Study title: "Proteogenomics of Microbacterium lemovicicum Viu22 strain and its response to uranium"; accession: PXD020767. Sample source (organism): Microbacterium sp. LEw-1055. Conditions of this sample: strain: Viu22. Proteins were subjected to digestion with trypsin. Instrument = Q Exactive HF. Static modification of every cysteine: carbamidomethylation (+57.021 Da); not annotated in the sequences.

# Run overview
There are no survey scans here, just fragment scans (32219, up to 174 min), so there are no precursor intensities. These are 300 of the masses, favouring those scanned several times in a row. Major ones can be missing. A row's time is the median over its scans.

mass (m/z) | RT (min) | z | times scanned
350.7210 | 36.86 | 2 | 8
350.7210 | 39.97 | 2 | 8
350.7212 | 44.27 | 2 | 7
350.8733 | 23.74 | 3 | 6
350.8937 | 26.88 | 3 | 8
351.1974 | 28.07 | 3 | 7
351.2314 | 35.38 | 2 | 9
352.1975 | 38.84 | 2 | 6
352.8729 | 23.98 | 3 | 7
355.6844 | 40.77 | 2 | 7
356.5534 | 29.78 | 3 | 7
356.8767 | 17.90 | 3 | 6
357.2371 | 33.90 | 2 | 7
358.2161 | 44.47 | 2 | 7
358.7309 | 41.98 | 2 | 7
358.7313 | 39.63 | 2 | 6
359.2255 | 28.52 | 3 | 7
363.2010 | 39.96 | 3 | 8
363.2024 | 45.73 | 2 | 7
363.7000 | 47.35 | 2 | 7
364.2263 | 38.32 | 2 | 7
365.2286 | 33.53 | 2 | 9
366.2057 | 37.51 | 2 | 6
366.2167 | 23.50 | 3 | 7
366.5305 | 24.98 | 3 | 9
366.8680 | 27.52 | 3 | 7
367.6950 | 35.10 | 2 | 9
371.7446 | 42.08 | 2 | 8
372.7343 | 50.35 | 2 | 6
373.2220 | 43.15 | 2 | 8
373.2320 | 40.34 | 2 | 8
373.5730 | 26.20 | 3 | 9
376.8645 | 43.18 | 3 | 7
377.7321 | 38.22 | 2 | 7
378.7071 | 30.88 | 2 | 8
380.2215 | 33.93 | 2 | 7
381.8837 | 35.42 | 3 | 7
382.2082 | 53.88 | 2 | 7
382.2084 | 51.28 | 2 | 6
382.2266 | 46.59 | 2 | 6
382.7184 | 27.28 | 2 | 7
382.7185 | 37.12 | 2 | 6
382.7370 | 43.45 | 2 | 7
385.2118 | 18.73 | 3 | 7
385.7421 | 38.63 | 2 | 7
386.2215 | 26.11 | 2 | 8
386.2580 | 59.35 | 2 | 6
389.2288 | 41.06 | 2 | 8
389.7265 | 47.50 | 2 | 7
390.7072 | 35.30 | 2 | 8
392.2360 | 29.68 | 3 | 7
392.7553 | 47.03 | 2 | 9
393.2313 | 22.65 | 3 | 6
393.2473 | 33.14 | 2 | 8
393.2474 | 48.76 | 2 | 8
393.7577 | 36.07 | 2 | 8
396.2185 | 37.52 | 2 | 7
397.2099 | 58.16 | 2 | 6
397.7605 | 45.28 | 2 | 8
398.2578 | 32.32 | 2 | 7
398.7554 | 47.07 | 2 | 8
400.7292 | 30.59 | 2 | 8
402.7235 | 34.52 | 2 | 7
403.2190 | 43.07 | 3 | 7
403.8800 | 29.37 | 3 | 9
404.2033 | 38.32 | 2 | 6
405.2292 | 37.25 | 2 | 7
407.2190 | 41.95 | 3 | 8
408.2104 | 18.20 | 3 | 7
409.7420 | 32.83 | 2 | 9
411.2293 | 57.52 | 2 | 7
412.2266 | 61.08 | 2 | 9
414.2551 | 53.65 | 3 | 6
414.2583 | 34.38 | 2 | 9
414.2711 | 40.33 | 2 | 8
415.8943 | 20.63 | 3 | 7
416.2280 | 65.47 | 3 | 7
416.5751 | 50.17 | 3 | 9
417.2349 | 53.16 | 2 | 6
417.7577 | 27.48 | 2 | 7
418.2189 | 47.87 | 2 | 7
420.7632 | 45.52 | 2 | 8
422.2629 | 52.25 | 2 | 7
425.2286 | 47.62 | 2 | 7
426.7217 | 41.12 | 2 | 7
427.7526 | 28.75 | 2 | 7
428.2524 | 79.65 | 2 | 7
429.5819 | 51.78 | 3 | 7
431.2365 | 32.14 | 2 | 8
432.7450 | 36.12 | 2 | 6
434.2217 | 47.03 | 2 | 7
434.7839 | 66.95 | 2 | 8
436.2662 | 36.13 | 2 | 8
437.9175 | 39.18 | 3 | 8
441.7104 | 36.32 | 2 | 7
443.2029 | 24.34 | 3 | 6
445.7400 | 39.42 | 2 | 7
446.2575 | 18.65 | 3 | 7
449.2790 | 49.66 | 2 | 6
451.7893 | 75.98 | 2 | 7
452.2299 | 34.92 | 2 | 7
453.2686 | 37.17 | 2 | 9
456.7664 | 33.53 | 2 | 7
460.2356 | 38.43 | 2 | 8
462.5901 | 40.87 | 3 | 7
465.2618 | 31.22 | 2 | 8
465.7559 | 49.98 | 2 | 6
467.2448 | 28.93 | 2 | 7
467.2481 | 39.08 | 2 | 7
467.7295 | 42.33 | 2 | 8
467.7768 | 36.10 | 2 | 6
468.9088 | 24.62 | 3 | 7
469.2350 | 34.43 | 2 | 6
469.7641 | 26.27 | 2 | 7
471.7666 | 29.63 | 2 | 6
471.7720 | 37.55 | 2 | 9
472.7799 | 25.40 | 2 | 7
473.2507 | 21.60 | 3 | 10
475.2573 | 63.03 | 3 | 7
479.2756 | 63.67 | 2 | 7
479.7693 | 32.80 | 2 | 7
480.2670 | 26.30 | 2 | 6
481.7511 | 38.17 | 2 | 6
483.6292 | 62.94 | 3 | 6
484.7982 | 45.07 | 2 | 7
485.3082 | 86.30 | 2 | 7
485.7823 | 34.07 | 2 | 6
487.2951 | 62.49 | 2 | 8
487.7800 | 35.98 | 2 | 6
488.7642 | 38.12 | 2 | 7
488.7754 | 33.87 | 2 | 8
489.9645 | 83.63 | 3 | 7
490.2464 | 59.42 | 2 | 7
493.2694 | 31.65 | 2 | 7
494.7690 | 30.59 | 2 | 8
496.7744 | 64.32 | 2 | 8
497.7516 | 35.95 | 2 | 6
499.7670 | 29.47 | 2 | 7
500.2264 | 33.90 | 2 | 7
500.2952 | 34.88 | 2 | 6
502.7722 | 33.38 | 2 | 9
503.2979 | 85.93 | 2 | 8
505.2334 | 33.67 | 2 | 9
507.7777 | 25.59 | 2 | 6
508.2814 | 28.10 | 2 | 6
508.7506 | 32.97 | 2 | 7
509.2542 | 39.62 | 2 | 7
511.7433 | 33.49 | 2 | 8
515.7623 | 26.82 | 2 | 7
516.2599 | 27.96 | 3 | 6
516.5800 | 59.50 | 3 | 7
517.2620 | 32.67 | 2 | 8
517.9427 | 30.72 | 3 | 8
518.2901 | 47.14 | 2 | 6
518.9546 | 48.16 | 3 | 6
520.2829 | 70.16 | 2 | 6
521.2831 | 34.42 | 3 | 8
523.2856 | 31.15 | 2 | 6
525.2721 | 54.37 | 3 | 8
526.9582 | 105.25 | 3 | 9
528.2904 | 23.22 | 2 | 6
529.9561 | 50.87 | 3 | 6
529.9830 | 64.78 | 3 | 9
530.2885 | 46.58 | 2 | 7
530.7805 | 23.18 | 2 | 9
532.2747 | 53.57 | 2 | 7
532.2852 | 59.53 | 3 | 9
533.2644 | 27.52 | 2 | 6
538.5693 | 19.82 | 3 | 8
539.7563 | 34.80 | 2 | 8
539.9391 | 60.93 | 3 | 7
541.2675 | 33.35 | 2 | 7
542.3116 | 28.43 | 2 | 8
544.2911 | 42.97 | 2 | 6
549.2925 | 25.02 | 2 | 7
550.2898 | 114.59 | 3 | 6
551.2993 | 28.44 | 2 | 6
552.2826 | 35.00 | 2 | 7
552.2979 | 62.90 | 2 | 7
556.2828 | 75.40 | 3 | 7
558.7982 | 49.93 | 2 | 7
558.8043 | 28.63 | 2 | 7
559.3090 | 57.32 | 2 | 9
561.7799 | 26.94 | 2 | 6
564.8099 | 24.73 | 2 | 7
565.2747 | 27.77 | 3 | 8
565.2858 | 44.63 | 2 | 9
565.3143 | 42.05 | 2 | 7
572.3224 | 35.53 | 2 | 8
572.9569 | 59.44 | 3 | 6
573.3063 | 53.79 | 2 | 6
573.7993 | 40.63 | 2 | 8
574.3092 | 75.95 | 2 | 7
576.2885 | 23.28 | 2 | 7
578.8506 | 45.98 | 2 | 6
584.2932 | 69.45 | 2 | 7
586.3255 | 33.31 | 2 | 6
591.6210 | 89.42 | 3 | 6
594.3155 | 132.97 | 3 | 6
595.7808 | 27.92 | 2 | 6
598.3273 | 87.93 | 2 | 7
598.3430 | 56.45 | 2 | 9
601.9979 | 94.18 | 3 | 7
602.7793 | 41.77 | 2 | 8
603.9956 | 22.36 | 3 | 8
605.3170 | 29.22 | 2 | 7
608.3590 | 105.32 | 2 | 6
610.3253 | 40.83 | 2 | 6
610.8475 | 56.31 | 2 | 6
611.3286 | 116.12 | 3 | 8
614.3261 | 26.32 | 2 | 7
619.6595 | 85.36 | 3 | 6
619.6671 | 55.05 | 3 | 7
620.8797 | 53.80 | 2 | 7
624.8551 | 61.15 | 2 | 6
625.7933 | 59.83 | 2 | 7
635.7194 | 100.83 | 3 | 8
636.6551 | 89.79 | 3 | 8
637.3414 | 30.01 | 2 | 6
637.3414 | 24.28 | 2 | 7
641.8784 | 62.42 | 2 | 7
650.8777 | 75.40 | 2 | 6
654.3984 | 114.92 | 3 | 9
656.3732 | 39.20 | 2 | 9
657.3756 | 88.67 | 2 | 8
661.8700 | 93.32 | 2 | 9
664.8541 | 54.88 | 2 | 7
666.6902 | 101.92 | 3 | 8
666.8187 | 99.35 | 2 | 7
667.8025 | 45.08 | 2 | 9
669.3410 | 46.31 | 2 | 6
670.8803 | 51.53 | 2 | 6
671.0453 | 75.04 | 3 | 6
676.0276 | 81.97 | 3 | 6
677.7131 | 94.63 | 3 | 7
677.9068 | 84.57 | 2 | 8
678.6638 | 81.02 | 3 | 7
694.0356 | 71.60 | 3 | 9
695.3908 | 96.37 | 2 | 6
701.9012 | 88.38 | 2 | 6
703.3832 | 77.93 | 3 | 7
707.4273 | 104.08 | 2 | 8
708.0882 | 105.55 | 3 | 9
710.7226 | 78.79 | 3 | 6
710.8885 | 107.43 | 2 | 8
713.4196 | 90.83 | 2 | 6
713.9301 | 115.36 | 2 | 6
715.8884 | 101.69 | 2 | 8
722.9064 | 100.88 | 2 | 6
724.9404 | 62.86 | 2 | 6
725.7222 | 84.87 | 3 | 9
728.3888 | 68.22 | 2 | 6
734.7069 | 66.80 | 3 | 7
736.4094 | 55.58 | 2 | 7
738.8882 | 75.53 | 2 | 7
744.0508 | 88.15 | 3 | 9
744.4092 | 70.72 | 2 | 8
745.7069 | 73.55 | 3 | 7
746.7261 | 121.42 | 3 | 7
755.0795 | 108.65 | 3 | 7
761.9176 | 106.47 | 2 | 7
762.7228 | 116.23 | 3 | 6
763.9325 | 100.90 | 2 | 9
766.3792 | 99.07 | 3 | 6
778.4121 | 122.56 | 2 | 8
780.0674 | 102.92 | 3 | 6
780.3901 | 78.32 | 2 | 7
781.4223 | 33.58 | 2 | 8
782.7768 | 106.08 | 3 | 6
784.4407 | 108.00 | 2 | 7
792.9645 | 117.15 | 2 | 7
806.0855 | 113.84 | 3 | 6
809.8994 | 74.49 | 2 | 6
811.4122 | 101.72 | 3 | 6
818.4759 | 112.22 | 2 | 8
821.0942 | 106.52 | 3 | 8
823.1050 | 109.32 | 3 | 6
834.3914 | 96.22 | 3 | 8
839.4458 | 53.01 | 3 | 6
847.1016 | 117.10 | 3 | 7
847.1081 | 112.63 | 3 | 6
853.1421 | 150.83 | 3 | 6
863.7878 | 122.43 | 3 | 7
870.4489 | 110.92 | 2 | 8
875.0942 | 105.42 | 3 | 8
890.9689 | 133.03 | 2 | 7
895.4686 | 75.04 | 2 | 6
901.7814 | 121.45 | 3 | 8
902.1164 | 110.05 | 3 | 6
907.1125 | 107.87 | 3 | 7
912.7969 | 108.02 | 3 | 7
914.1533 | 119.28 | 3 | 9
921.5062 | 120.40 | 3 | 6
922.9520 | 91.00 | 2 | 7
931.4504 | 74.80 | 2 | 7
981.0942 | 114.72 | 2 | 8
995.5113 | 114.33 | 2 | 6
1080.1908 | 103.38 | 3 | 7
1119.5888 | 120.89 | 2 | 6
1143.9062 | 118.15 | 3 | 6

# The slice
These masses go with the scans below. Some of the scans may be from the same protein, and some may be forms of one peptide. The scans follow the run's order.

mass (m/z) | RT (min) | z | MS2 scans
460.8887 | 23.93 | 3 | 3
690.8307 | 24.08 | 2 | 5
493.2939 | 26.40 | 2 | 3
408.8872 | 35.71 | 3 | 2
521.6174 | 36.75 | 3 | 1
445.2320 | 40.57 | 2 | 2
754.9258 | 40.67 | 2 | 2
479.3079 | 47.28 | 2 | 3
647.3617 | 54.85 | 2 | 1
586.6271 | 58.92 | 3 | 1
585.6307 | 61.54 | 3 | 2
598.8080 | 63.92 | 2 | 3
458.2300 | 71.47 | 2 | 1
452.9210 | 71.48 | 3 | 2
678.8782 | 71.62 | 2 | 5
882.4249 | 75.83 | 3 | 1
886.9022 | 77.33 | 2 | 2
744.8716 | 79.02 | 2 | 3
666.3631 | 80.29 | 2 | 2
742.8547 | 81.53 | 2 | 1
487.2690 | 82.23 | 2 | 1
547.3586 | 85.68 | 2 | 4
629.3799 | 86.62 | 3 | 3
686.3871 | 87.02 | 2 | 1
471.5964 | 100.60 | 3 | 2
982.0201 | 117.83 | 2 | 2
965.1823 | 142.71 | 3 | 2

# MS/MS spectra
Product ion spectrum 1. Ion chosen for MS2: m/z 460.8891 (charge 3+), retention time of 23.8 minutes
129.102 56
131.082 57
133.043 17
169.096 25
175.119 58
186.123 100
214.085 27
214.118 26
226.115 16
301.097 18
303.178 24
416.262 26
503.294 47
Possible peptides:
#1 NVCSATGSTSIQR (0.90)
Assignments: 175.119 is y1, 303.178 is y2, 416.262 is y3, 503.294 is y4, 214.118 is b2, 186.123 is a2, 133.043 is Imm-C(cam)

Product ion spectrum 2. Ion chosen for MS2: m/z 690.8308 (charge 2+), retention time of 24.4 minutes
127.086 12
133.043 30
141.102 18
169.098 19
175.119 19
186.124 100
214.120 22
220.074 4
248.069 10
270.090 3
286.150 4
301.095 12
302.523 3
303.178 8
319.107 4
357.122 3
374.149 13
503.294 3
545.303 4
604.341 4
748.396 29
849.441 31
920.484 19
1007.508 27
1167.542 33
The same neutral mass as scan 1, at another charge. Shared peaks include that scan's b2, y1, y2 and y4.
Possible peptides:
#1 NVCSATGSTSIQR (0.99)
Assignments: 175.119 is y1, 303.178 is y2, 503.294 is y4, 604.341 is y5, 748.396 is y7, 849.441 is y8, 920.484 is y9, 1007.508 is y10, 1167.542 is y11, 214.120 is b2, 374.149 is b3, 286.150 is y2-17, 357.122 is b3-17, 186.124 is a2, 220.074 is int(CS-28), 248.069 is int(CS), 301.095 is int(CSA-18), 319.107 is int(CSA), 133.043 is Imm-C(cam)

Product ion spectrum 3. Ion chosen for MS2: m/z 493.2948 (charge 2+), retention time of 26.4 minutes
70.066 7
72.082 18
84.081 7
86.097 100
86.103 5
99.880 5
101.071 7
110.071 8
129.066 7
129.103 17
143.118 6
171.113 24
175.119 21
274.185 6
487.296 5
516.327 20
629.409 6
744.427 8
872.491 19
Possible peptides:
#1 LGADLNKVR (0.99)
From: NDP-hexose 4-ketoreductase (NS220_05390, A0A147EZZ6, Microbacterium testaceum)
Assignments: 175.119 is y1, 274.185 is y2, 516.327 is y4, 629.409 is y5, 744.427 is y6, 872.491 is y8, 171.113 is b2, 143.118 is a2, 101.071 is int(GA-28), 129.066 is int(GA), 72.082 is Imm-V, 84.081 is Imm-K-17, 86.097 is Imm-L/I

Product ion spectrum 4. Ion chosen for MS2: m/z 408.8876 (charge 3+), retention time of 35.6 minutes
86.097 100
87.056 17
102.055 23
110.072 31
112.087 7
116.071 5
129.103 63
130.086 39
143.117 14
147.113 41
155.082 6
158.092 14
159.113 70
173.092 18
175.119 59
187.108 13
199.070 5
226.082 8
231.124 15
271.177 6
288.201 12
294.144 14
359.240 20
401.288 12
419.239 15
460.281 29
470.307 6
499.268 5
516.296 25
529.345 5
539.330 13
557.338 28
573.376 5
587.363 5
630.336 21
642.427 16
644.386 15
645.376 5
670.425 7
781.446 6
Possible peptides:
#1 AEDKHGWLLR (0.99)
Assignments: 175.119 is y1, 288.201 is y2, 401.288 is y3, 587.363 is y4, 644.386 is y5, 781.446 is y6, 158.092 is y1-17, 271.177 is y2-17, 173.092 is a2, 86.097 is Imm-L/I, 102.055 is Imm-E, 110.072 is Imm-H, 112.087 is Imm-R-17

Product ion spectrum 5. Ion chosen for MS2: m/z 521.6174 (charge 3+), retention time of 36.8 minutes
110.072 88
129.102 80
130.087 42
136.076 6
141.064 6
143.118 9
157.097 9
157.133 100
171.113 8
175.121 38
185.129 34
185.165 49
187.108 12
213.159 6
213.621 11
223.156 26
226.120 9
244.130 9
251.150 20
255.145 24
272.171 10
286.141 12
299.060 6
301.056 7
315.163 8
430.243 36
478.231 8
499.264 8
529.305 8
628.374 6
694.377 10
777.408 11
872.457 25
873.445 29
Possible peptides:
#1 HLLRNDADVVSAPR (0.90)
Assignments: 175.121 is y1, 272.171 is y2, 430.243 is y4, 529.305 is y5, 628.374 is y6, 251.150 is b2, 255.145 is y2-17, 223.156 is a2, 286.141 is int(ADV), 499.264 is int(LRND), 110.072 is Imm-H

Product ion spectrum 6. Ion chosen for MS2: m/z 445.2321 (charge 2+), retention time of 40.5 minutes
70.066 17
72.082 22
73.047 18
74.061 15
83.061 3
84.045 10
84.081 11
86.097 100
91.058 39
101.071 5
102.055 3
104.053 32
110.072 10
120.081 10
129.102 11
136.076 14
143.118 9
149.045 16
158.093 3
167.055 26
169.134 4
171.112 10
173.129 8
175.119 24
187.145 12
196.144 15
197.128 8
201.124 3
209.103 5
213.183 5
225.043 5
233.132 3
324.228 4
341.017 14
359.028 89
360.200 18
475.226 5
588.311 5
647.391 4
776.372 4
Possible peptides:
#1 LGMLDGQR (0.99)
From: DUF885 domain-containing protein (DC432_09140, A0A2T7WIQ5, Microbacterium testaceum)
Assignments: 175.119 is y1, 360.200 is y3, 475.226 is y4, 588.311 is y5, 776.372 is y7, 171.112 is b2, 158.093 is y1-17, 143.118 is a2, 84.045 is Imm-Q-17, 86.097 is Imm-L/I, 101.071 is Imm-Q, 104.053 is Imm-M

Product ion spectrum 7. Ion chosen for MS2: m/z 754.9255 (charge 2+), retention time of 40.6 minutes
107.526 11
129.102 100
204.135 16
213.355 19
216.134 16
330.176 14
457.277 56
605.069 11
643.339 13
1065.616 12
Possible peptides:
#1 SKNNPVLIGEPGVGK (0.90)
From: NDP-hexose 4-ketoreductase (NS220_05390, A0A147EZZ6, Microbacterium testaceum)
Assignments: 204.135 is y2, 457.277 is y5, 643.339 is y7, 1065.616 is y11, 216.134 is b2, 330.176 is b3, 129.102 is y1-18

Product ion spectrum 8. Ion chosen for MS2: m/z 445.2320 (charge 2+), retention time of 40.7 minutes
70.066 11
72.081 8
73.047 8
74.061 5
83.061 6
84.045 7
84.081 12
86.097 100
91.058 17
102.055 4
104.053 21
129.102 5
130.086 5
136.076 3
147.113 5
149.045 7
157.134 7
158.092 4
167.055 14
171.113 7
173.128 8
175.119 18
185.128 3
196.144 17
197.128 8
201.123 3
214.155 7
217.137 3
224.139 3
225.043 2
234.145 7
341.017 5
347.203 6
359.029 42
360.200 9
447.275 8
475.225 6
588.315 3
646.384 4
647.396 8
The same precursor as scan 6 and at about the same time. Recurring here: scan 6's b2, y1, y3, y4 and y5.
Possible peptides:
#1 LGMLDGQR (0.99)
From: DUF885 domain-containing protein (DC432_09140, A0A2T7WIQ5, Microbacterium testaceum)
Assignments: 175.119 is y1, 360.200 is y3, 475.225 is y4, 588.315 is y5, 171.113 is b2, 158.092 is y1-17, 84.045 is Imm-Q-17, 86.097 is Imm-L/I, 104.053 is Imm-M

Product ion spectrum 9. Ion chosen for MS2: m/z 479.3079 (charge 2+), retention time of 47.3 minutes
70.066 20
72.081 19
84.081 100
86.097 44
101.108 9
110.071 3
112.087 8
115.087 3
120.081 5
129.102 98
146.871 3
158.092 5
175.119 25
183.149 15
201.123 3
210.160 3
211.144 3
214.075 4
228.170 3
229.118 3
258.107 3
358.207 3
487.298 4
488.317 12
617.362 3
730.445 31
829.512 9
Possible peptides:
#1 KVLELSLR (0.99)
From: NDP-hexose 4-ketoreductase (NS220_05390, A0A147EZZ6, Microbacterium testaceum)
Assignments: 175.119 is y1, 488.317 is y4, 617.362 is y5, 730.445 is y6, 829.512 is y7, 228.170 is b2, 158.092 is y1-17, 358.207 is y3-17, 210.160 is b2-18, 211.144 is b2-17, 101.108 is a1, 72.081 is Imm-V, 84.081 is Imm-K-17, 86.097 is Imm-L/I, 112.087 is Imm-R-17

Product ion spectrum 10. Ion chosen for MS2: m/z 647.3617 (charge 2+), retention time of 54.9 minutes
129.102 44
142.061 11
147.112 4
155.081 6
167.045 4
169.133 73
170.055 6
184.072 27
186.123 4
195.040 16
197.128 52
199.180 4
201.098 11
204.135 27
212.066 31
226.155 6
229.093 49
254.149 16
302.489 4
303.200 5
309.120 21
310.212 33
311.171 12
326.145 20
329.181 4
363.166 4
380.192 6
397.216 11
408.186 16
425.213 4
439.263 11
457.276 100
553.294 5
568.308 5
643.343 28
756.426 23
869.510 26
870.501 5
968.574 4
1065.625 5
Against scan 7, the neutral mass is about 215.13 Da lighter. The peaks in common include that scan's y2, y5, y7 and y11.
Possible peptides:
#1 NNPVLIGEPGVGK (0.99)
From: NDP-hexose 4-ketoreductase (NS220_05390, A0A147EZZ6, Microbacterium testaceum)
Assignments: 147.112 is y1, 204.135 is y2, 303.200 is y3, 457.276 is y5, 643.343 is y7, 756.426 is y8, 869.510 is y9, 968.574 is y10, 1065.625 is y11, 229.093 is b2, 326.145 is b3, 425.213 is b4, 129.102 is y1-18, 186.123 is y2-18, 568.308 is y6-18, 212.066 is b2-17, 309.120 is b3-17, 408.186 is b4-17, 201.098 is a2, 397.216 is a4, 155.081 is int(PG), 169.133 is int(PV-28), 197.128 is int(PV), 254.149 is int(PGV), 310.212 is int(PVL), 311.171 is int(NPV)

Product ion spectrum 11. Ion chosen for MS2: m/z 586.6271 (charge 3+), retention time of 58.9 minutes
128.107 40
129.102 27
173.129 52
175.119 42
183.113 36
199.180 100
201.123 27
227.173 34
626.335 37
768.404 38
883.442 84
Possible peptides:
#1 VTVSDAAMVDAATAAHAR at M+1 (0.90)
Assignments: 175.119 is y1, 626.335 is y6, 768.404 is y8, 883.442 is y9, 201.123 is b2, 183.113 is b2-18, 173.129 is a2

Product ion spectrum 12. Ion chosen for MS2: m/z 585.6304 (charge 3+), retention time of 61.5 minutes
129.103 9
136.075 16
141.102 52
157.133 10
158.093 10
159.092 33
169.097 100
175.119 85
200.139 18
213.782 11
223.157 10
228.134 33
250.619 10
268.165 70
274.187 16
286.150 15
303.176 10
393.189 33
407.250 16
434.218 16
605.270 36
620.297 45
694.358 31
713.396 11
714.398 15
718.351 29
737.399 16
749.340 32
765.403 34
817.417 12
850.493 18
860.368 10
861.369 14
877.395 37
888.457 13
Possible peptides:
#1 RLHGTEALQEWMQR (0.99)
Assignments: 175.119 is y1, 303.176 is y2, 434.218 is y3, 620.297 is y4, 749.340 is y5, 877.395 is y6, 407.250 is b3, 694.358 is b6, 765.403 is b7, 158.093 is y1-17, 286.150 is y2-17, 860.368 is y6-17, 718.351 is b12-17^2+, 159.092 is Imm-W

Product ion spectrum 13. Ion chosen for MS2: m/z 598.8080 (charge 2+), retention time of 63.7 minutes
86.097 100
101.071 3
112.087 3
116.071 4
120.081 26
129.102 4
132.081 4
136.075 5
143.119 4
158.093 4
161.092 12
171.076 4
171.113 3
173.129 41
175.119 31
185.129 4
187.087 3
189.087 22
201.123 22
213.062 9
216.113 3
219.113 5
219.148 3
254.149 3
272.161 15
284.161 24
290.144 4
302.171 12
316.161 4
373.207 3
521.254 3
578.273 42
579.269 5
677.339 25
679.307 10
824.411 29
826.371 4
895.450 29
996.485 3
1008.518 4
Possible peptides:
#1 TSIAFVGGMSAR (0.99)
Assignments: 175.119 is y1, 521.254 is y5, 578.273 is y6, 677.339 is y7, 824.411 is y8, 895.450 is y9, 1008.518 is y10, 189.087 is b2, 302.171 is b3, 373.207 is b4, 158.093 is y1-17, 316.161 is y3-17, 171.076 is b2-18, 284.161 is b3-18, 161.092 is a2, 173.129 is int(SI-28), 185.129 is int(IA), 201.123 is int(SI), 219.113 is int(AF), 254.149 is int(SIA-18), 272.161 is int(SIA), 86.097 is Imm-L/I, 112.087 is Imm-R-17, 120.081 is Imm-F

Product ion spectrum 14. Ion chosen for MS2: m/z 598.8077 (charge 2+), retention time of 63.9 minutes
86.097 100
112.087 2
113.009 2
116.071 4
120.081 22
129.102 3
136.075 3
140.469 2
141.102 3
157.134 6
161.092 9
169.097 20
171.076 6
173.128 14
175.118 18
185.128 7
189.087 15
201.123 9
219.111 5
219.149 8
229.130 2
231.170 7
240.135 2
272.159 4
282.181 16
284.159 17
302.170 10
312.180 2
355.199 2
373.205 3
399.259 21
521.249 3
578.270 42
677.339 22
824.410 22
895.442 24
Same precursor as scan 13 and at about the same time. Recurring here: scan 13's b3, b4, y1, y5, y6, y7, y8 and y9.
Possible peptides:
#1 TSIAFVGGMSAR (0.99)
Assignments: 175.118 is y1, 521.249 is y5, 578.270 is y6, 677.339 is y7, 824.410 is y8, 895.442 is y9, 189.087 is b2, 302.170 is b3, 373.205 is b4, 229.130 is y2-17, 171.076 is b2-18, 284.159 is b3-18, 355.199 is b4-18, 161.092 is a2, 157.134 is int(IA-28), 173.128 is int(SI-28), 185.128 is int(IA), 201.123 is int(SI), 219.111 is int(AF), 272.159 is int(SIA), 86.097 is Imm-L/I, 112.087 is Imm-R-17, 120.081 is Imm-F

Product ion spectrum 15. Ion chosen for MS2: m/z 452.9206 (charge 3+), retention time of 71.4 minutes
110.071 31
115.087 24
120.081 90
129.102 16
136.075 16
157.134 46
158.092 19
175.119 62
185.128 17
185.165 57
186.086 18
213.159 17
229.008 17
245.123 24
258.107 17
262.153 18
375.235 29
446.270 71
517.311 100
Possible peptides:
#1 VIGQEEAIAALSR (0.99)
From: NDP-hexose 4-ketoreductase (NS220_05390, A0A147EZZ6, Microbacterium testaceum)
Assignments: 175.119 is y1, 262.153 is y2, 375.235 is y3, 446.270 is y4, 517.311 is y5, 213.159 is b2, 158.092 is y1-17, 245.123 is y2-17, 185.165 is a2, 157.134 is int(AI-28), 185.128 is int(AI), 186.086 is int(GQ), 258.107 is int(QE)

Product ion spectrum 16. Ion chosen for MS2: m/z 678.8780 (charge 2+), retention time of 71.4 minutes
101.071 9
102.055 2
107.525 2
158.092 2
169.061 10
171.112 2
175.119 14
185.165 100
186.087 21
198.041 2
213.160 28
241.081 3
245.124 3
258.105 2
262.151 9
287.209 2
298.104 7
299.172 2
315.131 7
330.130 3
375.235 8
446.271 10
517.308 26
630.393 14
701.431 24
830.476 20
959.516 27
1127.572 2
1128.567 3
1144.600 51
Same neutral mass as scan 15, in a different charge state and at about the same time. Shared peaks include scan 15's b2, y1, y2, y3, y4 and y5.
Possible peptides:
#1 VIGQEEAIAALSR (0.99)
From: NDP-hexose 4-ketoreductase (NS220_05390, A0A147EZZ6, Microbacterium testaceum)
Assignments: 175.119 is y1, 262.151 is y2, 375.235 is y3, 446.271 is y4, 517.308 is y5, 630.393 is y6, 701.431 is y7, 830.476 is y8, 959.516 is y9, 1144.600 is y11, 213.160 is b2, 158.092 is y1-17, 245.124 is y2-17, 1127.572 is y11-17, 185.165 is a2, 171.112 is int(IG), 186.087 is int(GQ), 299.172 is int(IGQ), 315.131 is int(GQE), 330.130 is int(EEA), 101.071 is Imm-Q, 102.055 is Imm-E, 1128.567 is y11-17 13C

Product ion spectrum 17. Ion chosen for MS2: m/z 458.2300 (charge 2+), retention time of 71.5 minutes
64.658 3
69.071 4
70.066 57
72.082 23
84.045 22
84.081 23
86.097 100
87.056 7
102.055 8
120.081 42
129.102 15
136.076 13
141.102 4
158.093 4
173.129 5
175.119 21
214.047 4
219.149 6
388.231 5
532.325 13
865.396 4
Possible peptides: unknown

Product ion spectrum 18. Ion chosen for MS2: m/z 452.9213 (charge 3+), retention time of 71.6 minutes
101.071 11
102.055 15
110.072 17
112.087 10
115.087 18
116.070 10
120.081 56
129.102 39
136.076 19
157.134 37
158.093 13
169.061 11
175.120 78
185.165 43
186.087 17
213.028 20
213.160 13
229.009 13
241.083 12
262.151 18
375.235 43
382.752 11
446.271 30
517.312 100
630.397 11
Same neutral mass as scan 16, at another charge and at about the same time. Recurring here: that scan's b2, y1, y2, y3, y4, y5 and y6.
Possible peptides:
#1 VIGQEEAIAALSR (0.99)
From: NDP-hexose 4-ketoreductase (NS220_05390, A0A147EZZ6, Microbacterium testaceum)
Assignments: 175.120 is y1, 262.151 is y2, 375.235 is y3, 446.271 is y4, 517.312 is y5, 630.397 is y6, 213.160 is b2, 158.093 is y1-17, 185.165 is a2, 186.087 is int(GQ), 101.071 is Imm-Q, 102.055 is Imm-E, 112.087 is Imm-R-17

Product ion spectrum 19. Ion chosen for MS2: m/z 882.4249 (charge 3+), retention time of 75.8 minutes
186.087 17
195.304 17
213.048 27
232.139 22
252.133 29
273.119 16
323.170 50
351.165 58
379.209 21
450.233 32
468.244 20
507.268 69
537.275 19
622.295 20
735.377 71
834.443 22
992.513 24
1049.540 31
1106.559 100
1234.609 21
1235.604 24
Possible peptides:
#1 EPAAVSGAANESGQAAQGGSAVLDQFGR (0.90)
Assignments: 232.139 is y2, 379.209 is y3, 507.268 is y4, 622.295 is y5, 735.377 is y6, 834.443 is y7, 992.513 is y9, 1049.540 is y10, 1106.559 is y11, 1234.609 is y12, 468.244 is b5, 351.165 is b4-18, 450.233 is b5-18, 186.087 is int(AN), 273.119 is int(SGQ), 1235.604 is y12 13C

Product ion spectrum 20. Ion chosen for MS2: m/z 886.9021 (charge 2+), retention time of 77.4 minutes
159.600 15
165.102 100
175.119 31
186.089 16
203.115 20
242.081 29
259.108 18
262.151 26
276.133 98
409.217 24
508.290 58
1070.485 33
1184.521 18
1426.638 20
Possible peptides:
#1 FQAGGQNGGGFEDVFSR (0.99)
Assignments: 175.119 is y1, 262.151 is y2, 409.217 is y3, 508.290 is y4, 1070.485 is y10, 1184.521 is y11, 1426.638 is y14, 276.133 is b2, 259.108 is b2-17

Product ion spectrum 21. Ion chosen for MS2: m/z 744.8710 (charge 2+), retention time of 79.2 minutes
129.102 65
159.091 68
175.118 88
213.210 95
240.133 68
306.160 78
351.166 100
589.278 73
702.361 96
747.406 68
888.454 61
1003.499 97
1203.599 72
Possible peptides:
#1 EGVTVDSVLGPEMR (0.99)
Assignments: 175.118 is y1, 306.160 is y2, 589.278 is y5, 702.361 is y6, 888.454 is y8, 1003.499 is y9, 1203.599 is y11

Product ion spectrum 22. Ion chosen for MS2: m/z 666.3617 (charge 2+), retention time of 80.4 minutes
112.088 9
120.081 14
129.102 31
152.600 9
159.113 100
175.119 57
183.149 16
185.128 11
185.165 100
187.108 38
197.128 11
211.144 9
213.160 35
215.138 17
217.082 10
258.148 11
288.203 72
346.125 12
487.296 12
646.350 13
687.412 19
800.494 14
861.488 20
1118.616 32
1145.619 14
Possible peptides:
#1 SVTDEITVALQR (0.90)
Assignments: 175.119 is y1, 487.296 is y4, 687.412 is y6, 800.494 is y7, 1145.619 is y10, 187.108 is b2, 159.113 is a2, 346.125 is int(TDE), 112.088 is Imm-R-17

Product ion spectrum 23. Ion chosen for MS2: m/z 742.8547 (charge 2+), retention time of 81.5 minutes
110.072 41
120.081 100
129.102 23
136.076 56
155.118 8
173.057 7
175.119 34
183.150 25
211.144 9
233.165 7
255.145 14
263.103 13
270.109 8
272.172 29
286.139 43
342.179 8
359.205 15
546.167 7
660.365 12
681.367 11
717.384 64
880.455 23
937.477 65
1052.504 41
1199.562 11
Possible peptides:
#1 GDLFDGYGSTLSPR (0.99)
Assignments: 175.119 is y1, 272.172 is y2, 359.205 is y3, 660.365 is y6, 717.384 is y7, 880.455 is y8, 937.477 is y9, 1052.504 is y10, 1199.562 is y11, 173.057 is b2, 286.139 is b3, 255.145 is y2-17, 342.179 is y3-17, 263.103 is int(FD), 120.081 is Imm-F, 136.076 is Imm-Y

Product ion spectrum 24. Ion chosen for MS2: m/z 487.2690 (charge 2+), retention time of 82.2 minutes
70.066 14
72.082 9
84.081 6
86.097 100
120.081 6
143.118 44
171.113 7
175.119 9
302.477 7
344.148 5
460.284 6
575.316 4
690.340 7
Possible peptides:
#1 GLLDDLTAR (0.99)
Assignments: 175.119 is y1, 460.284 is y4, 575.316 is y5, 690.340 is y6, 171.113 is b2, 143.118 is a2, 86.097 is Imm-L/I

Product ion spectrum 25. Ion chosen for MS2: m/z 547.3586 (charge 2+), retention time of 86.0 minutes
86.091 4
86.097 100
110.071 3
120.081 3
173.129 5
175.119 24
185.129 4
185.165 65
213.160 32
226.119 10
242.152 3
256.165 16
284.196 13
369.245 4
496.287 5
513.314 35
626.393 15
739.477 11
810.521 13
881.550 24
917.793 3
Possible peptides:
#1 LVAALLPQLR (0.99)
Assignments: 175.119 is y1, 513.314 is y4, 626.393 is y5, 739.477 is y6, 810.521 is y7, 881.550 is y8, 213.160 is b2, 284.196 is b3, 496.287 is y4-17, 185.165 is a2, 185.129 is int(AL), 226.119 is int(PQ), 256.165 is int(AAL), 86.097 is Imm-L/I

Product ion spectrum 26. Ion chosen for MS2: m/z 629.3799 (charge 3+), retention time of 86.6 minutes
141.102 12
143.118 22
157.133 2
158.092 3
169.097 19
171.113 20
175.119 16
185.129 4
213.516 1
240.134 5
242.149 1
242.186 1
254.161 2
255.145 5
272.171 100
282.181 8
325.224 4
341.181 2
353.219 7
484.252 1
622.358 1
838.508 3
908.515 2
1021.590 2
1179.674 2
Possible peptides:
#1 AVAPALALGNAVLLKPDPR (0.90)
Assignments: 175.119 is y1, 272.171 is y2, 484.252 is y4, 838.508 is y7, 1179.674 is y11, 171.113 is b2, 242.149 is b3, 158.092 is y1-17, 254.161 is y2-18, 255.145 is y2-17, 143.118 is a2, 141.102 is int(AP-28), 157.133 is int(AL-28), 169.097 is int(AP), 185.129 is int(AL), 240.134 is int(APA), 242.186 is int(LK), 282.181 is int(PAL), 341.181 is int(KPD), 353.219 is int(APAL)

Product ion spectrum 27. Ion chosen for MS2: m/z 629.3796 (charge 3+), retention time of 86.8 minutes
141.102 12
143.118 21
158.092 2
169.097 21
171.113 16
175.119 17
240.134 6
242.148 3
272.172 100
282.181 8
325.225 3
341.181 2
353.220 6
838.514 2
Same precursor as scan 26 and at about the same time. Shared peaks include scan 26's b2, b3, y1, y2 and y7.
Possible peptides:
#1 AVAPALALGNAVLLKPDPR (0.90)
Assignments: 175.119 is y1, 272.172 is y2, 838.514 is y7, 171.113 is b2, 242.148 is b3, 158.092 is y1-17, 143.118 is a2, 141.102 is int(AP-28), 169.097 is int(AP), 240.134 is int(APA), 282.181 is int(PAL), 341.181 is int(KPD), 353.220 is int(APAL)

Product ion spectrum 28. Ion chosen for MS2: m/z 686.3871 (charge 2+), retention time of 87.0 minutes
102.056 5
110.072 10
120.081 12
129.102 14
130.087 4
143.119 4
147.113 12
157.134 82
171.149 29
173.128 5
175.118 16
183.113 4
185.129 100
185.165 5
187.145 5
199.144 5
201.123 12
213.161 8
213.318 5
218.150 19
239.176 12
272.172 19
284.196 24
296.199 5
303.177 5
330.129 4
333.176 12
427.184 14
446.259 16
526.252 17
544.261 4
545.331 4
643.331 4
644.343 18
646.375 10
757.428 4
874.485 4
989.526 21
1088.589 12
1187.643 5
Possible peptides:
#1 ALVVDDLTVIDAK (0.99)
Assignments: 147.113 is y1, 218.150 is y2, 333.176 is y3, 446.259 is y4, 545.331 is y5, 646.375 is y6, 874.485 is y8, 989.526 is y9, 1088.589 is y10, 1187.643 is y11, 185.129 is b2, 284.196 is b3, 129.102 is y1-18, 130.087 is y1-17, 201.123 is y2-17, 157.134 is a2, 171.149 is int(VV-28), 185.165 is int(LV-28), 199.144 is int(VV), 213.161 is int(LV), 330.129 is int(VDD)

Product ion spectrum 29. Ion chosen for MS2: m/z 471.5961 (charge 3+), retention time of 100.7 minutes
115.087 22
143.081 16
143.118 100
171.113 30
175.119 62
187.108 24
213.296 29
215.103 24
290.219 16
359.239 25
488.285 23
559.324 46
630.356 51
Possible peptides:
#1 AVVDVDALAAEIAR (0.90)
Assignments: 175.119 is y1, 359.239 is y3, 488.285 is y4, 559.324 is y5, 630.356 is y6, 171.113 is b2, 143.118 is a2, 115.087 is int(AA-28), 143.081 is int(AA), 187.108 is int(VD-28), 215.103 is int(VD)

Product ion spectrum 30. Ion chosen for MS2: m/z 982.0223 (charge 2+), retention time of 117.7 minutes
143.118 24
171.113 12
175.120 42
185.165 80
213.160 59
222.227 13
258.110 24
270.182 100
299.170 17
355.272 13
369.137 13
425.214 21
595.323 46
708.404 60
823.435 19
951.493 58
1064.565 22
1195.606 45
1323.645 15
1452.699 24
Possible peptides:
#1 LVGLQEQMLQDLGLSYR (0.99)
Assignments: 175.120 is y1, 425.214 is y3, 595.323 is y5, 708.404 is y6, 823.435 is y7, 951.493 is y8, 1064.565 is y9, 1195.606 is y10, 1452.699 is y12, 213.160 is b2, 270.182 is b3, 185.165 is a2, 143.118 is int(GL-28), 171.113 is int(GL), 258.110 is int(QE), 299.170 is int(GLQ)

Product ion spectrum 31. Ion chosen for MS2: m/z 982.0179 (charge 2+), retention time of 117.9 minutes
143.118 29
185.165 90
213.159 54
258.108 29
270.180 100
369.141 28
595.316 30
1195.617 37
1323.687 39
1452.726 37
The same precursor as scan 30 and at about the same time. Shared peaks include that scan's b2, b3, y5, y10 and y12.
Possible peptides:
#1 LVGLQEQMLQDLGLSYR (0.90)
Assignments: 595.316 is y5, 1195.617 is y10, 1323.687 is y11, 1452.726 is y12, 213.159 is b2, 270.180 is b3, 185.165 is a2, 258.108 is int(QE)

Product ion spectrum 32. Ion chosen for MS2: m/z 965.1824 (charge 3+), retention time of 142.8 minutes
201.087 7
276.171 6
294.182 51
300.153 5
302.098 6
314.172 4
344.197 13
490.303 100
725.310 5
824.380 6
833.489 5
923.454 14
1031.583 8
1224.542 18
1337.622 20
Possible peptides:
#1 SGDVASHAVVDEGLIAEVLAQATGIPVFK (0.90)
From: NDP-hexose 4-ketoreductase (NS220_05390, A0A147EZZ6, Microbacterium testaceum)
Assignments: 294.182 is y2, 490.303 is y4, 1031.583 is y10, 725.310 is b8, 824.380 is b9, 923.454 is b10, 1224.542 is b13, 1337.622 is b14, 276.171 is y2-18, 201.087 is int(AE), 300.153 is int(EGL), 302.098 is int(DEG), 344.197 is int(PVF)

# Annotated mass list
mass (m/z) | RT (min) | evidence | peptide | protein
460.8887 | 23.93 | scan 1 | NVCSATGSTSIQR | -
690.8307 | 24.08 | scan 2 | NVCSATGSTSIQR | -
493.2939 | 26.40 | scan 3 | LGADLNKVR | NDP-hexose 4-ketoreductase (A0A147EZZ6)
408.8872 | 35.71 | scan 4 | AEDKHGWLLR | -
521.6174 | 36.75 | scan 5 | HLLRNDADVVSAPR | -
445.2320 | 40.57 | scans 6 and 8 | LGMLDGQR | DUF885 domain-containing protein (A0A2T7WIQ5)
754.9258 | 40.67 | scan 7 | SKNNPVLIGEPGVGK | NDP-hexose 4-ketoreductase (A0A147EZZ6)
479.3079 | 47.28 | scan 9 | KVLELSLR | NDP-hexose 4-ketoreductase (A0A147EZZ6)
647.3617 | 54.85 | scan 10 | NNPVLIGEPGVGK | NDP-hexose 4-ketoreductase (A0A147EZZ6)
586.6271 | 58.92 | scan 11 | VTVSDAAMVDAATAAHAR at M+1 | -
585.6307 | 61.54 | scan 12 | RLHGTEALQEWMQR | -
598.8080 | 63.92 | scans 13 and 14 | TSIAFVGGMSAR | -
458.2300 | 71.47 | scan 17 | no label | -
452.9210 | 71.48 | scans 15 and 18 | VIGQEEAIAALSR | NDP-hexose 4-ketoreductase (A0A147EZZ6)
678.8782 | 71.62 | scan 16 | VIGQEEAIAALSR | NDP-hexose 4-ketoreductase (A0A147EZZ6)
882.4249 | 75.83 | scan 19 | EPAAVSGAANESGQAAQGGSAVLDQFGR | -
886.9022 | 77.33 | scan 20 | FQAGGQNGGGFEDVFSR | -
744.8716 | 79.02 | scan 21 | EGVTVDSVLGPEMR | -
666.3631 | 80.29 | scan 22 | SVTDEITVALQR | -
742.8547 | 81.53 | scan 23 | GDLFDGYGSTLSPR | -
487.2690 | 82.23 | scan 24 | GLLDDLTAR | -
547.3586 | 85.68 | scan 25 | LVAALLPQLR | -
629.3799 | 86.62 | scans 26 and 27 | AVAPALALGNAVLLKPDPR | -
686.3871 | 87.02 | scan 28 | ALVVDDLTVIDAK | -
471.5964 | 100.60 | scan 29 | AVVDVDALAAEIAR | -
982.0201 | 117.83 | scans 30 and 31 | LVGLQEQMLQDLGLSYR | -
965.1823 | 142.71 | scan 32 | SGDVASHAVVDEGLIAEVLAQATGIPVFK | NDP-hexose 4-ketoreductase (A0A147EZZ6)

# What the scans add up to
- Scans 3, 7, 9, 10, 15, 16, 18 and 32: 6 peptides of NDP-hexose 4-ketoreductase (NS220_05390, A0A147EZZ6, Microbacterium testaceum). These scans cover residues 86-93, 127-135, 209-223, 471-499 and 519-531 of its 841 residues.